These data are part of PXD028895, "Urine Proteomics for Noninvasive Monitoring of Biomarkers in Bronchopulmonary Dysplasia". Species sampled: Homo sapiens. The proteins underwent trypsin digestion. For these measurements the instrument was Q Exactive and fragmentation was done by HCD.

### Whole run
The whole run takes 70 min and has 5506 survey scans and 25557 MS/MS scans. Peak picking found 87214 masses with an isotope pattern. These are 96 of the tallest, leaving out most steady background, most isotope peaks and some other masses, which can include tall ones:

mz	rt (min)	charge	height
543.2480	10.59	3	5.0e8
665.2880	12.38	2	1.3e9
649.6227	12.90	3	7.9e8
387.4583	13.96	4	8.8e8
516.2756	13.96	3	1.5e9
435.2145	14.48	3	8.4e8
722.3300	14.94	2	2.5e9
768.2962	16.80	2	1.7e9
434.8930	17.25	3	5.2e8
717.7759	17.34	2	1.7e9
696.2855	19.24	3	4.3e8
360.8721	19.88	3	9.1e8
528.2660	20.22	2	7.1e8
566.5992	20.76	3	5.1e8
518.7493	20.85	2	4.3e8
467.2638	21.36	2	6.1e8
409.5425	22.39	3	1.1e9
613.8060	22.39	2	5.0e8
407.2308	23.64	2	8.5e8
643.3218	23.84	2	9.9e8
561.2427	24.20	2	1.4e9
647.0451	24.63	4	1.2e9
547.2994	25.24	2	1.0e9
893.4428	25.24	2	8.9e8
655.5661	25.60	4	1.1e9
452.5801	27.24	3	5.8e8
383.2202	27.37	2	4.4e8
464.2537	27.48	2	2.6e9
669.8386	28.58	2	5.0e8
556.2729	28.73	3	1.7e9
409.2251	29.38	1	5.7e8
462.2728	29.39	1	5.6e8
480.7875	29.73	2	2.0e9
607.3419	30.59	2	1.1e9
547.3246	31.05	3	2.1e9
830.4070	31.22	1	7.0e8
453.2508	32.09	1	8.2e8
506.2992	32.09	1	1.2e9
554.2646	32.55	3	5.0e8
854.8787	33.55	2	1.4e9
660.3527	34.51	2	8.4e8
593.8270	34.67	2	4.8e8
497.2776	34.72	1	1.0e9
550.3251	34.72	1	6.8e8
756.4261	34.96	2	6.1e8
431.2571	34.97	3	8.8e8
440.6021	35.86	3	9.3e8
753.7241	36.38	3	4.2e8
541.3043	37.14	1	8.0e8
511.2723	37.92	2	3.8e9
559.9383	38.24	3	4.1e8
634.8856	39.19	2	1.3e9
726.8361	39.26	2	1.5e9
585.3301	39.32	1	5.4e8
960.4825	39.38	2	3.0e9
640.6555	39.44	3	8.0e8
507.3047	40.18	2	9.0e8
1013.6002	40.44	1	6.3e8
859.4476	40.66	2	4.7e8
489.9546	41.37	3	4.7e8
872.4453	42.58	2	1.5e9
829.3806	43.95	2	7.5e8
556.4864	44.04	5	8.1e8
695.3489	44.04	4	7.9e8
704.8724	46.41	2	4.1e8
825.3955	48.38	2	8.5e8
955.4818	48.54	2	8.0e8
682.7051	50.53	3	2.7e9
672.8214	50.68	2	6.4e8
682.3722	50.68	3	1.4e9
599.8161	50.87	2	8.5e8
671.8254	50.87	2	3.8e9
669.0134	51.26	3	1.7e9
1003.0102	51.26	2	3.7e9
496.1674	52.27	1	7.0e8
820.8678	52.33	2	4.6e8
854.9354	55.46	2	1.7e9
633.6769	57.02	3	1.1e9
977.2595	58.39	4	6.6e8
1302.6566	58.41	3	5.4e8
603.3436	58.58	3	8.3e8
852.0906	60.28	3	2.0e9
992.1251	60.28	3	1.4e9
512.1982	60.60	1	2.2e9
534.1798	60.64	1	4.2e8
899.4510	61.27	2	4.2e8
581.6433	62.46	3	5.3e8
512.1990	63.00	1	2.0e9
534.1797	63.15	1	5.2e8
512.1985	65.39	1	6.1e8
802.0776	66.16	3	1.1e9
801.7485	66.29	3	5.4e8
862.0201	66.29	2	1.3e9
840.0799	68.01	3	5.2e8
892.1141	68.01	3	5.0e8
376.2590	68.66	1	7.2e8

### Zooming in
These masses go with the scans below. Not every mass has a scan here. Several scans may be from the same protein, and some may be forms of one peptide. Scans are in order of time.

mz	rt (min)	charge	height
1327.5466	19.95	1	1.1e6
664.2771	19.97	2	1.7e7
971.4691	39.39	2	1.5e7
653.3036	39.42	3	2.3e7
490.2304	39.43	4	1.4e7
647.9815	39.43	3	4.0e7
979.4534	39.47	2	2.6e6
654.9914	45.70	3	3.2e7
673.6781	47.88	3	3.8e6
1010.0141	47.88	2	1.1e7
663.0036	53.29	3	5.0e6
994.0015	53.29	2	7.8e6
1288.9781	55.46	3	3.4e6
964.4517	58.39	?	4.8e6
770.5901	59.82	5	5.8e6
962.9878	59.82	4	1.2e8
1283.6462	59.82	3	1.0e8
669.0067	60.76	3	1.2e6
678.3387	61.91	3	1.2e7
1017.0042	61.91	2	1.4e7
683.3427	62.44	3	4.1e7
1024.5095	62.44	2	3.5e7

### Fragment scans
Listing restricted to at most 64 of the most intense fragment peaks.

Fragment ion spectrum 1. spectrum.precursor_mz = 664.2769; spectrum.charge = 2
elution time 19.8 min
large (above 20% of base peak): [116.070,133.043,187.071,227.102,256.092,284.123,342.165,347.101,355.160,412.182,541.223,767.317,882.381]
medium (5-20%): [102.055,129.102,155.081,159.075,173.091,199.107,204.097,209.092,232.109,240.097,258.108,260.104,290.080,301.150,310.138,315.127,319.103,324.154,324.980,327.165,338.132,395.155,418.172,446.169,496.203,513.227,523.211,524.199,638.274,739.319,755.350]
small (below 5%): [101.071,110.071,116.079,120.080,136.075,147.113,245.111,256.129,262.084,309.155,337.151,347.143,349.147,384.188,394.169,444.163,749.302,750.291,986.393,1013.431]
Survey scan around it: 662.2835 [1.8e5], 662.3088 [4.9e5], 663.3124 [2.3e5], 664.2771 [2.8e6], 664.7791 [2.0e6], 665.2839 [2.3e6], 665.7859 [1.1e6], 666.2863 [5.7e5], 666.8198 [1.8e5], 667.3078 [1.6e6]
Sequence: GEC[Carbamidomethyl]VPGEQEPEP
Est. probability: 99%
From: Protein AMBP (AMBP, P02760)
Ion assignments: 101.071 is imm(Q); 102.055 is imm(E); 116.070 is y1; 133.043 is imm(C(cam)); 155.081 is internal PG; 159.075 is a2; 187.071 is b2; 227.102 is y2-H2O; 232.109 is internal C[Carbamidomethyl]V-CO; 240.097 is internal EQ-H2O; 245.111 is y2; 258.108 is internal EQ; 260.104 is internal C[Carbamidomethyl]V; 262.084 is internal EC[Carbamidomethyl]-CO; 284.123 is internal PGE; 290.080 is internal EC[Carbamidomethyl]; 315.127 is internal GEQ; 319.103 is a3; 324.154 is y3-H2O; 337.151 is internal QEP-H2O; 342.165 is y3; 347.101 is b3; 355.160 is internal QEP; 412.182 is internal PGEQ; 418.172 is a4; 446.169 is b4; 541.223 is internal PGEQE; 638.274 is internal PGEQEP; 767.317 is y7-H2O; 882.381 is y8; 986.393 is b9

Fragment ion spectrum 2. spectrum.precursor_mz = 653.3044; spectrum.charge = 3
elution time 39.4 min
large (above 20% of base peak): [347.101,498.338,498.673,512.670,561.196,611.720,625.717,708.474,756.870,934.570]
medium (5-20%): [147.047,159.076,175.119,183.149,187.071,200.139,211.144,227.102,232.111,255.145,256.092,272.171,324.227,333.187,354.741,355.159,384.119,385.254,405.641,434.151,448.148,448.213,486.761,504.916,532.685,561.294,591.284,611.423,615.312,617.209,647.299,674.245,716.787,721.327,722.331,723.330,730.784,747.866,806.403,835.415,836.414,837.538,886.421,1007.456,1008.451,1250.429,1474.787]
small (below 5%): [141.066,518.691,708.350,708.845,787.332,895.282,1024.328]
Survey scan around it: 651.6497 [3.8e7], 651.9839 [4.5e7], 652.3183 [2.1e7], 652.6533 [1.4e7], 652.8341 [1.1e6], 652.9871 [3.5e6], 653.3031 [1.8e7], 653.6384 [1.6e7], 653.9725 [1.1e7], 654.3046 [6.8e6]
Sequence: GEC[Carbamidomethyl]VPGEQEPEPILIPR + a calcium ion in place of two protons (+37.947 Da) (site open)
Est. probability: 90%
From: Protein AMBP (AMBP, P02760)
Ion assignments: 159.076 is a2; 175.119 is y1; 183.149 is internal PI-CO; 187.071 is b2; 211.144 is internal PI; 227.102 is internal EP; 255.145 is y2-NH3; 272.171 is y2; 324.227 is internal PIL; 347.101 is b3; 354.741 is y6^2; 355.159 is internal QEP; 385.254 is y3; 498.338 is y4; 591.284 is y15^3; 611.423 is y5; 647.299 is parent-H2O^3; 708.350 is y12^2; 708.474 is y6; 708.845 is y12^2+i; 747.866 is y13-H2O^2; 756.870 is y13^2; 806.403 is y14^2; 886.421 is y15^2; 895.282 is b8; 934.570 is y8; 1024.328 is b9; 1250.429 is b11

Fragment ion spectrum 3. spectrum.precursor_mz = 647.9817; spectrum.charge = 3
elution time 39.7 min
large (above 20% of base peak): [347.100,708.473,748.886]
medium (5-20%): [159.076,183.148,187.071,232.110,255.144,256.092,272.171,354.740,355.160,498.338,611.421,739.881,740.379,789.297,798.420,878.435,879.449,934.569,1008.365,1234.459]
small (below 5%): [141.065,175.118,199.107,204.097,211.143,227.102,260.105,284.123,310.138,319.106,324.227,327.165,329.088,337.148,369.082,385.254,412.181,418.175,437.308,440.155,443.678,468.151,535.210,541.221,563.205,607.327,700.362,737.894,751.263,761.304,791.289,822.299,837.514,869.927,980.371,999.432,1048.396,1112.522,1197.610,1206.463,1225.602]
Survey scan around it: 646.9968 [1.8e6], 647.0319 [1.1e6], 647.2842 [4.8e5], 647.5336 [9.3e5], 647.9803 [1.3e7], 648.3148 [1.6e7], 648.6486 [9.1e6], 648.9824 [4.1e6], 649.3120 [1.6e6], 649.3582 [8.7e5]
Relative to scan 2, the neutral mass is about 15.97 Da lighter. The peaks in common include that scan's y1, y2, y3, y4, y5, y6, y6^2 and y8. Moved by the same mass, divided by the ion's charge: that scan's b9 to 1008.365, b11 to 1234.459, y12^2 to 700.362, y13^2 to 748.886, y14^2 to 798.420.
Sequence: GEC[Carbamidomethyl]VPGEQEPEPILIPR, carrying a sodium ion in place of a proton (+21.982 Da) at an undetermined site
Est. probability: 90%
From: Protein AMBP (AMBP, P02760)
Ion assignments: 159.076 is a2; 175.118 is y1; 183.148 is internal PI-CO; 187.071 is b2; 199.107 is internal EP-CO; 211.143 is internal PI; 227.102 is internal EP; 232.110 is internal C[Carbamidomethyl]V-CO; 255.144 is y2-NH3; 260.105 is internal C[Carbamidomethyl]V; 272.171 is y2; 319.106 is a3; 324.227 is internal PIL; 329.088 is b3-H2O; 337.148 is internal QEP-H2O; 347.100 is b3; 354.740 is y6^2; 355.160 is internal QEP; 385.254 is y3; 437.308 is internal PILI; 498.338 is y4; 563.205 is internal PGE[Cation:Na]QE; 611.421 is y5; 700.362 is y12^2; 708.473 is y6; 739.881 is y13-H2O^2; 740.379 is y13-NH3^2; 748.886 is y13^2; 751.263 is b7; 798.420 is y14^2; 837.514 is y7; 869.927 is y15-NH3^2; 878.435 is y15^2; 934.569 is y8; 980.371 is a9; 1008.365 is b9; 1206.463 is a11; 1234.459 is b11

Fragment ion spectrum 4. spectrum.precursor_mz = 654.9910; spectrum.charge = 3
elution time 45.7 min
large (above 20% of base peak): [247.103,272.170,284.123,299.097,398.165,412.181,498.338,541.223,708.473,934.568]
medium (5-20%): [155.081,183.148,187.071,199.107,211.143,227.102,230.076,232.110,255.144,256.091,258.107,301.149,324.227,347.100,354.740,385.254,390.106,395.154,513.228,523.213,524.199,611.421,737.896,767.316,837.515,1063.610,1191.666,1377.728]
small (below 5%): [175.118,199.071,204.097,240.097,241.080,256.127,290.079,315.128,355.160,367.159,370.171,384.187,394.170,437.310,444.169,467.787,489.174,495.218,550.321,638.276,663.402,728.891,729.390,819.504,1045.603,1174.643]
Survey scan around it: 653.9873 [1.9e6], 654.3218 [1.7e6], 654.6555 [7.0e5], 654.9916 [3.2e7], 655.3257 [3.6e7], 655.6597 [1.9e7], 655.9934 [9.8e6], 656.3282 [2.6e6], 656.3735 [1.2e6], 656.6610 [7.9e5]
Against scan 2, the neutral mass is about 5.06 Da heavier. Shared peaks include scan 2's y1, y2, y3, y4, y5, y6, y6^2 and y8.
Sequence: [Carbamyl]-GEC[Carbamidomethyl]VPGEQEPEPILIPR
Est. probability: 80%
Could also be: other - 20%
From: Protein AMBP (AMBP, P02760), if the peptide is right
Ion assignments: 155.081 is internal PG; 175.118 is y1; 183.148 is internal PI-CO; 187.071 is internal GE; 199.107 is internal EP-CO; 211.143 is internal PI; 227.102 is internal EP; 230.076 is b2; 240.097 is internal EQ-H2O; 255.144 is y2-NH3; 258.107 is internal EQ; 272.170 is y2; 284.123 is internal PGE; 290.079 is internal EC[Carbamidomethyl]; 315.128 is internal GEQ; 324.227 is internal PIL; 354.740 is y6^2; 355.160 is internal QEP; 385.254 is y3; 390.106 is b3; 412.181 is internal PGEQ; 437.310 is internal PILI; 444.169 is internal GEQE; 467.787 is y8^2; 489.174 is b4; 498.338 is y4; 541.223 is internal PGEQE; 550.321 is internal PEPIL; 611.421 is y5; 638.276 is internal PGEQEP; 663.402 is internal PEPILI; 708.473 is y6; 728.891 is y13-H2O^2; 729.390 is y13-H2O^2+i; 737.896 is y13^2; 819.504 is y7-H2O; 837.515 is y7; 934.568 is y8; 1045.603 is y9-H2O; 1063.610 is y9; 1174.643 is y10-NH3; 1191.666 is y10; 1377.728 is y12

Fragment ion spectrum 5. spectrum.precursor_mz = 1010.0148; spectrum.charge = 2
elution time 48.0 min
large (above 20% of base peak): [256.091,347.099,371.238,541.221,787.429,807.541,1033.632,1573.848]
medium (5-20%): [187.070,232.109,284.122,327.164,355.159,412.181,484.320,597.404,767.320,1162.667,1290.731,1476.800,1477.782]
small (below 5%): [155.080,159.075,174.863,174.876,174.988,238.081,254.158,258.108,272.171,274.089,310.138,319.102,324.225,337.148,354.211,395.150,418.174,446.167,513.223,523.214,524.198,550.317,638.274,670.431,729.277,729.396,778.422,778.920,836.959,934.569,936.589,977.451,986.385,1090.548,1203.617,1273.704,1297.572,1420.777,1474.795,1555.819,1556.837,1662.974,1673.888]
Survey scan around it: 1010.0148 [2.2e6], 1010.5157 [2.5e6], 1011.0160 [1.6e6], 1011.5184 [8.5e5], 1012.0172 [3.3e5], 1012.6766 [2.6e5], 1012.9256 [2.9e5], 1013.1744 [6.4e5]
Relative to scan 1, this peptide measures about 691.48 Da heavier. Shared peaks include that scan's b2, b3, b4 and b9. Moved by the same mass: scan 1's y1 to 807.541 (y7 here), y2 to 936.589 (y8 here), y3 to 1033.632 (y9 here), y8 to 1573.848 (y14 here).
Sequence: GEC[Carbamidomethyl]VPGEQEPEPILIPRV
Est. probability: 99%
From: Protein AMBP (AMBP, P02760)
Ion assignments: 155.080 is internal PG; 159.075 is a2; 187.070 is b2; 254.158 is internal PR; 258.108 is internal EQ; 284.122 is internal PGE; 319.102 is a3; 324.225 is internal PIL; 337.148 is internal QEP-H2O; 347.099 is b3; 354.211 is y3-NH3; 355.159 is internal QEP; 371.238 is y3; 412.181 is internal PGEQ; 418.174 is a4; 446.167 is b4; 484.320 is y4; 541.221 is internal PGEQE; 550.317 is internal PEPIL; 597.404 is y5; 638.274 is internal PGEQEP; 729.277 is b7; 778.422 is y14-H2O^2; 778.920 is y14-NH3^2; 787.429 is y14^2; 807.541 is y7; 836.959 is y15^2; 936.589 is y8; 986.385 is b9; 1033.632 is y9; 1162.667 is y10; 1273.704 is y11-NH3; 1290.731 is y11; 1476.800 is y13; 1555.819 is y14-H2O; 1556.837 is y14-NH3; 1573.848 is y14

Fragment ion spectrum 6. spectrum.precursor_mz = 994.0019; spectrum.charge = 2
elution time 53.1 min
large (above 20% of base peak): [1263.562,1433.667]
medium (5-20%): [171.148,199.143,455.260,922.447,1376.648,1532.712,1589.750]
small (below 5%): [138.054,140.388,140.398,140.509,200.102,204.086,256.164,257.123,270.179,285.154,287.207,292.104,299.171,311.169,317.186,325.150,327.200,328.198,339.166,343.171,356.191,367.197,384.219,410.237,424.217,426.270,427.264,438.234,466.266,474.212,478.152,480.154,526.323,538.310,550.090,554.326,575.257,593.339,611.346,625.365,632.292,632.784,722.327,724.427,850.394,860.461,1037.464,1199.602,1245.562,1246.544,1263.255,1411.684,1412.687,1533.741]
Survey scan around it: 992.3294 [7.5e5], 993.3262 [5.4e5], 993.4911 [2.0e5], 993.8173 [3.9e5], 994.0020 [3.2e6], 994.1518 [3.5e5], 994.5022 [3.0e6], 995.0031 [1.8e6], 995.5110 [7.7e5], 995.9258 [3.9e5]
Sequence: VVAQGVGIPEDSIFTMAD[Dehydrated]R
Est. probability: 85%
Could also be: other - 15%
From: Protein AMBP (AMBP, P02760)
Ion assignments: 171.148 is a2; 199.143 is b2; 200.102 is internal AQ; 257.123 is internal AQG; 270.179 is b3; 285.154 is internal QGV; 299.171 is internal VAQ; 327.200 is internal GVGI; 343.171 is y3; 356.191 is internal VAQG; 427.264 is a5; 438.234 is b5-NH3; 455.260 is b5; 474.212 is y4; 554.326 is b6; 575.257 is y5; 593.339 is b7-H2O; 611.346 is b7; 632.292 is y11^2; 722.327 is y6; 724.427 is b8; 850.394 is y16-H2O^2; 922.447 is y8; 1037.464 is y9; 1245.562 is y11-H2O; 1246.544 is y11-NH3; 1263.562 is y11; 1376.648 is y12; 1433.667 is y13; 1532.712 is y14; 1589.750 is y15

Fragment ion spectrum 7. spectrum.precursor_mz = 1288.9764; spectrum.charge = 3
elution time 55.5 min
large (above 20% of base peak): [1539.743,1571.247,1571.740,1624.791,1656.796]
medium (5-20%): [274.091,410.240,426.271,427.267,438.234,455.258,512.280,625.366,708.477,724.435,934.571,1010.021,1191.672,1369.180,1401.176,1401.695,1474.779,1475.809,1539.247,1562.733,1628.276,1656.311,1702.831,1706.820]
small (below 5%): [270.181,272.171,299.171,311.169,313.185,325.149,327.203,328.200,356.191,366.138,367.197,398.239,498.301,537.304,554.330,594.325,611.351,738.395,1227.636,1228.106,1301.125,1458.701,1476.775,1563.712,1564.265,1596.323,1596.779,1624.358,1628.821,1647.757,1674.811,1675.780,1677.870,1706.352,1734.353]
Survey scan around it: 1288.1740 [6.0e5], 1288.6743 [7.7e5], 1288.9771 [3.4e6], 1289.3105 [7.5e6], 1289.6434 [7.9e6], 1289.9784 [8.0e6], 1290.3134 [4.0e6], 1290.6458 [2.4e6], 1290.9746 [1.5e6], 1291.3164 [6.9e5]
Relative to scan 6, this peptide measures about 1877.92 Da heavier. Shared peaks include scan 6's b3, b5, b6, b7 and b8. Moved by the same mass, divided by the ion's charge: scan 6's y11^2 to 1571.247 (y28^2 here).
Sequence: VVAQGVGIPEDSIFTM[Oxidation]ADRGECVPGEQEPEPILIPR
Est. probability: 70%
Could also be: VVAQGVGIP[Oxidation]EDSIFTMADRGECVPGEQEPEPILIPR - 20%
From: Protein AMBP (AMBP, P02760)
Ion assignments, taking the likeliest candidate: 270.181 is b3; 272.171 is y2; 299.171 is internal VAQ; 327.203 is internal GVGI; 356.191 is internal VAQG; 398.239 is b4; 427.267 is a5; 438.234 is b5-NH3; 455.258 is b5; 537.304 is b6-NH3; 554.330 is b6; 594.325 is b7-NH3; 611.351 is b7; 708.477 is y6; 724.435 is b8; 934.571 is y8; 1010.021 is y18^2; 1191.672 is y10; 1474.779 is y13; 1539.247 is y28-CH4SO^2; 1562.733 is y28-NH3^2; 1571.247 is y28^2; 1656.311 is y30^2; 1675.780 is b32-NH3^2; 1734.353 is y32^2

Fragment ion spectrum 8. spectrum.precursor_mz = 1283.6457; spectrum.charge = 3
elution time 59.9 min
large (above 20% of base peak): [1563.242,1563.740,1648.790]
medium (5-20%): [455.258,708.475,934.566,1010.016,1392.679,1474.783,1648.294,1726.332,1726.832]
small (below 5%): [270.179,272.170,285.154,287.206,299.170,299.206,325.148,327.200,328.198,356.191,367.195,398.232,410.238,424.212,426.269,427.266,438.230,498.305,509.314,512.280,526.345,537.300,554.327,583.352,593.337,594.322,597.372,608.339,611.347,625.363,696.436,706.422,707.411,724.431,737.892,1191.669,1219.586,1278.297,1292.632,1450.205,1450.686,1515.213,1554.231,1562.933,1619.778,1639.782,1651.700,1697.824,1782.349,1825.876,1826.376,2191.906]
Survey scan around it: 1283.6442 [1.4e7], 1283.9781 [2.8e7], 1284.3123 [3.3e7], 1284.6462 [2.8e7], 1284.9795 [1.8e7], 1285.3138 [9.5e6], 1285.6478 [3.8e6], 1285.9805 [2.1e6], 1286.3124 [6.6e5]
Compared with scan 6, the neutral mass is about 1861.93 Da heavier. Recurring here: that scan's b3, b5, b6, b7 and b8. Shifted by that mass, divided by the ion's charge: scan 6's y11^2 to 1563.242 (y28^2 here).
Sequence: VVAQGVGIPEDSIFTMADRGECVPGEQEPEPILIPR
Est. probability: 90%
From: Protein AMBP (AMBP, P02760)
Ion assignments: 270.179 is b3; 272.170 is y2; 285.154 is internal QGV; 299.170 is internal VAQ; 327.200 is internal GVGI; 356.191 is internal VAQG; 427.266 is a5; 438.230 is b5-NH3; 455.258 is b5; 537.300 is b6-NH3; 554.327 is b6; 583.352 is a7; 593.337 is b7-H2O; 594.322 is b7-NH3; 611.347 is b7; 696.436 is a8; 706.422 is b8-H2O; 707.411 is b8-NH3; 708.475 is y6; 724.431 is b8; 737.892 is y13^2; 934.566 is y8; 1010.016 is y18^2; 1191.669 is y10; 1292.632 is y23^2; 1392.679 is y25^2; 1450.205 is y26^2; 1474.783 is y13; 1554.231 is y28-H2O^2; 1563.242 is y28^2; 1563.740 is y28^2+i; 1619.778 is y29^2; 1639.782 is y30-NH3^2; 1648.294 is y30^2; 1648.790 is y30^2+i; 1697.824 is y31^2; 1726.332 is y32^2; 1726.832 is y32^2+i; 1825.876 is y34^2; 1826.376 is y34^2+i

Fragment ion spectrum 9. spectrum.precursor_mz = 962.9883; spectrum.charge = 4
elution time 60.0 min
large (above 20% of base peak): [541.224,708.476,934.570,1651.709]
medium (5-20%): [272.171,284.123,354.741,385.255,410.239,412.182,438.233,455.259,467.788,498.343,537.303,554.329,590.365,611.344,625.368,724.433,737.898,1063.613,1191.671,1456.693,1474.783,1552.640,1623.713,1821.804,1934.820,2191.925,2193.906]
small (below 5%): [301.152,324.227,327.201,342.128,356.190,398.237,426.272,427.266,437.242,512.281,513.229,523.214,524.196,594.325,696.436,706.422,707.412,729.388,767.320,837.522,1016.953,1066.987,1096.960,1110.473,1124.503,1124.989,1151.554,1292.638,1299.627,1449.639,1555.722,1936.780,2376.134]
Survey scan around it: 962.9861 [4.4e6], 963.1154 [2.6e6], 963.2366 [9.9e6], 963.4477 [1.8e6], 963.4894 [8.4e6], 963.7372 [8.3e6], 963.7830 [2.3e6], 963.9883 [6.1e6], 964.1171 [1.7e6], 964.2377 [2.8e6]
The same neutral mass as scan 8, in a different charge state and at about the same time. The peaks in common include that scan's b8, y2, y6, y8, y10, y13, y13^2 and y23^2.
Sequence: VVAQGVGIPEDSIFTMADRGECVPGEQEPEPILIPR
Est. probability: 90%
From: Protein AMBP (AMBP, P02760)
Ion assignments: 272.171 is y2; 284.123 is internal PGE; 324.227 is internal PIL; 327.201 is internal GVGI; 342.128 is internal PED; 354.741 is y6^2; 356.190 is internal VAQG; 385.255 is y3; 398.237 is b4; 412.182 is internal PGEQ; 427.266 is a5; 438.233 is b5-NH3; 455.259 is b5; 467.788 is y8^2; 498.343 is y4; 537.303 is b6-NH3; 541.224 is internal PGEQE; 554.329 is b6; 594.325 is b7-NH3; 611.344 is b7; 696.436 is a8; 706.422 is b8-H2O; 707.412 is b8-NH3; 708.476 is y6; 724.433 is b8; 729.388 is y13-NH3^2; 737.898 is y13^2; 837.522 is y7; 934.570 is y8; 1063.613 is y9; 1191.671 is y10; 1292.638 is y23^2; 1474.783 is y13

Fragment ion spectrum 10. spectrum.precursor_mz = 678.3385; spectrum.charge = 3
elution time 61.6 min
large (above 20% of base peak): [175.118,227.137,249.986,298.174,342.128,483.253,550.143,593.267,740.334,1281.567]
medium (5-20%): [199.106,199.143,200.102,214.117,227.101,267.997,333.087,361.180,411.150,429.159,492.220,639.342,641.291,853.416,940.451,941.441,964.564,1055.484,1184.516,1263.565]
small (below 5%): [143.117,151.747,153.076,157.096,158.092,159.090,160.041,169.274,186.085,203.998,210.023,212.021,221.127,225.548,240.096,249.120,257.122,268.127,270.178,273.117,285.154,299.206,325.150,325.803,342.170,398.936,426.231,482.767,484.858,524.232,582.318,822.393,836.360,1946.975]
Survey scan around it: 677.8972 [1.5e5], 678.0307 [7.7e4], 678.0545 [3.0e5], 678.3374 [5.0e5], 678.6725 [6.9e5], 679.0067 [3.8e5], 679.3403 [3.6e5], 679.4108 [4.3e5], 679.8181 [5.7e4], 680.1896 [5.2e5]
Sequence: [Formyl]-VVAQGVGIPEDSIFTMADR
Est. probability: 90%
From: Protein AMBP (AMBP, P02760)
Ion assignments: 157.096 is internal GV; 158.092 is y1-NH3; 175.118 is y1; 186.085 is internal QG; 199.106 is internal PE-CO; 199.143 is a2; 200.102 is internal AQ; 214.117 is internal GVG; 221.127 is internal FT-CO; 227.101 is internal PE; 227.137 is b2; 249.120 is internal FT; 257.122 is internal AQG; 270.178 is a3; 273.117 is y2-NH3; 285.154 is internal QGV; 298.174 is b3; 342.128 is internal PED; 361.180 is y3; 426.231 is b4; 429.159 is internal PEDS; 483.253 is b5; 492.220 is y4; 582.318 is b6; 593.267 is y5; 639.342 is b7; 641.291 is y11^2; 740.334 is y6; 853.416 is y7; 940.451 is y8; 1055.484 is y9; 1184.516 is y10; 1263.565 is y11-H2O; 1281.567 is y11

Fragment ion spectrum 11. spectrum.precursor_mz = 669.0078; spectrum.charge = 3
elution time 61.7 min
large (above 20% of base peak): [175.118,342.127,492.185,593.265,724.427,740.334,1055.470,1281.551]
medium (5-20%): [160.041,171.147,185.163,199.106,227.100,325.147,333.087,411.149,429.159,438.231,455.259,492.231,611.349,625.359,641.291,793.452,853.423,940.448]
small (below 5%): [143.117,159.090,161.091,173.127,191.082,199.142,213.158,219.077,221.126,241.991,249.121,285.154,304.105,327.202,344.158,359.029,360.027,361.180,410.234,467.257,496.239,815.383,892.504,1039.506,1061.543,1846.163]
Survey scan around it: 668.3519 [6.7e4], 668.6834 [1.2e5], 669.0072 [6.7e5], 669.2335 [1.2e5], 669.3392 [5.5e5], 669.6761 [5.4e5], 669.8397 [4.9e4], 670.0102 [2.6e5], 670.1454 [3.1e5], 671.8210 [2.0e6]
Relative to scan 6, this peptide measures about 18.01 Da heavier. Shared peaks include that scan's b2, b5, b7 and b8. Shifted by that mass: that scan's y3 to 361.180, y5 to 593.265, y6 to 740.334, y8 to 940.448, y9 to 1055.470.
Sequence: VVAQGVGIPEDSIFTMADR
Est. probability: 99%
From: Protein AMBP (AMBP, P02760)
Ion assignments: 171.147 is a2; 175.118 is y1; 199.106 is internal PE-CO; 199.142 is b2; 221.126 is internal FT-CO; 227.100 is internal PE; 249.121 is internal FT; 285.154 is internal QGV; 327.202 is internal GVGI; 342.127 is internal PED; 344.158 is y3-NH3; 361.180 is y3; 429.159 is internal PEDS; 438.231 is b5-NH3; 455.259 is b5; 593.265 is y5; 611.349 is b7; 641.291 is y11^2; 724.427 is b8; 740.334 is y6; 853.423 is y7; 940.448 is y8; 1055.470 is y9; 1281.551 is y11

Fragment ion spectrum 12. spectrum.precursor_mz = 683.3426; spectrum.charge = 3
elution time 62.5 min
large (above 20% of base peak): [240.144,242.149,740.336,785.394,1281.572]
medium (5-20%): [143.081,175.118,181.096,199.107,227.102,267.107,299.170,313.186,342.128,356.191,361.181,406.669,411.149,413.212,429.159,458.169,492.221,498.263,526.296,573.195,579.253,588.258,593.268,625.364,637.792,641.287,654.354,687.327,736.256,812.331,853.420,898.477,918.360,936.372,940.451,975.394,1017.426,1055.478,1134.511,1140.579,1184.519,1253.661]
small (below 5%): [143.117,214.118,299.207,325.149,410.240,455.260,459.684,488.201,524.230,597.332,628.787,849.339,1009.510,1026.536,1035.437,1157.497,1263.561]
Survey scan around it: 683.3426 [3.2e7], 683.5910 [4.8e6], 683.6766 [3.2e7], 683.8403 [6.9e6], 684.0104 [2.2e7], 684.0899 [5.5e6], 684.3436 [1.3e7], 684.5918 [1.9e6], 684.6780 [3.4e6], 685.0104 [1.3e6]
Against scan 11, this peptide measures about 43.00 Da heavier. The peaks in common include scan 11's y3, y5, y6, y7, y8, y9, y11 and y11^2. Moved by the same mass: scan 11's b2 to 242.149, b5 to 498.263, b7 to 654.354.
Sequence: [Carbamyl]-VVAQGVGIPEDSIFTMADR
Est. probability: 90%
From: Protein AMBP (AMBP, P02760)
Ion assignments: 143.081 is b1; 175.118 is y1; 181.096 is y3^2; 199.107 is internal PE-CO; 214.118 is internal GVG; 227.102 is internal PE; 242.149 is b2; 299.170 is internal VAQ; 313.186 is b3; 342.128 is internal PED; 356.191 is internal VAQG; 361.181 is y3; 429.159 is internal PEDS; 492.221 is y4; 498.263 is b5; 593.268 is y5; 597.332 is b6; 641.287 is y11^2; 654.354 is b7; 740.336 is y6; 853.420 is y7; 940.451 is y8; 1055.478 is y9; 1184.519 is y10; 1263.561 is y11-H2O; 1281.572 is y11

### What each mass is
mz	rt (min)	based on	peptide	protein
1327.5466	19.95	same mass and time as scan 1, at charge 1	GEC[Carbamidomethyl]VPGEQEPEP	AMBP
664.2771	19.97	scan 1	GEC[Carbamidomethyl]VPGEQEPEP	AMBP
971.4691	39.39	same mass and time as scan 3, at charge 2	GEC[Carbamidomethyl]VPGEQEPEPILIPR and a sodium ion in place of a proton (+21.982 Da), position not fixed by the fragments	AMBP
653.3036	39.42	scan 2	GEC[Carbamidomethyl]VPGEQEPEPILIPR and a calcium ion in place of two protons (+37.947 Da), position not fixed by the fragments	AMBP
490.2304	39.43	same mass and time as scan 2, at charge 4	GEC[Carbamidomethyl]VPGEQEPEPILIPR plus a calcium ion in place of two protons (+37.947 Da), site not determined	AMBP
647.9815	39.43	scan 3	GEC[Carbamidomethyl]VPGEQEPEPILIPR, carrying a sodium ion in place of a proton (+21.982 Da) at an undetermined site	AMBP
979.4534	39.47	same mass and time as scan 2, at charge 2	GEC[Carbamidomethyl]VPGEQEPEPILIPR, carrying a calcium ion in place of two protons (+37.947 Da) at an undetermined site	AMBP
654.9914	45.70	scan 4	[Carbamyl]-GEC[Carbamidomethyl]VPGEQEPEPILIPR (uncertain)	AMBP, if the peptide is right
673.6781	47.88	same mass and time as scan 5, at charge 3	GEC[Carbamidomethyl]VPGEQEPEPILIPRV	AMBP
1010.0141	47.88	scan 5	GEC[Carbamidomethyl]VPGEQEPEPILIPRV	AMBP
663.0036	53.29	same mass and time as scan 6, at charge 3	VVAQGVGIPEDSIFTMAD[Dehydrated]R	AMBP
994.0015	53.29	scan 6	VVAQGVGIPEDSIFTMAD[Dehydrated]R	AMBP
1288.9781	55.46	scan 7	VVAQGVGIPEDSIFTM[Oxidation]ADRGECVPGEQEPEPILIPR (site uncertain)	AMBP
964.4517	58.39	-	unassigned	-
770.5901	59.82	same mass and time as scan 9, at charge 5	VVAQGVGIPEDSIFTMADRGECVPGEQEPEPILIPR	AMBP
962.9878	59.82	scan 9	VVAQGVGIPEDSIFTMADRGECVPGEQEPEPILIPR	AMBP
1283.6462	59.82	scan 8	VVAQGVGIPEDSIFTMADRGECVPGEQEPEPILIPR	AMBP
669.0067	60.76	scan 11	VVAQGVGIPEDSIFTMADR	AMBP
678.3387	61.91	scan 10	[Formyl]-VVAQGVGIPEDSIFTMADR	AMBP
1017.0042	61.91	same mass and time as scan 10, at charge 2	[Formyl]-VVAQGVGIPEDSIFTMADR	AMBP
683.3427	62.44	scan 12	[Carbamyl]-VVAQGVGIPEDSIFTMADR	AMBP
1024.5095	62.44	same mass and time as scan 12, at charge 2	[Carbamyl]-VVAQGVGIPEDSIFTMADR	AMBP

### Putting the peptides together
- Scans 1, 2, 3, 5, 6, 7, 8, 9, 10, 11 and 12: 5 peptides of Protein AMBP (AMBP, P02760). These scans cover residues 167-203 of its 352 residues. Scan 4 may belong here too.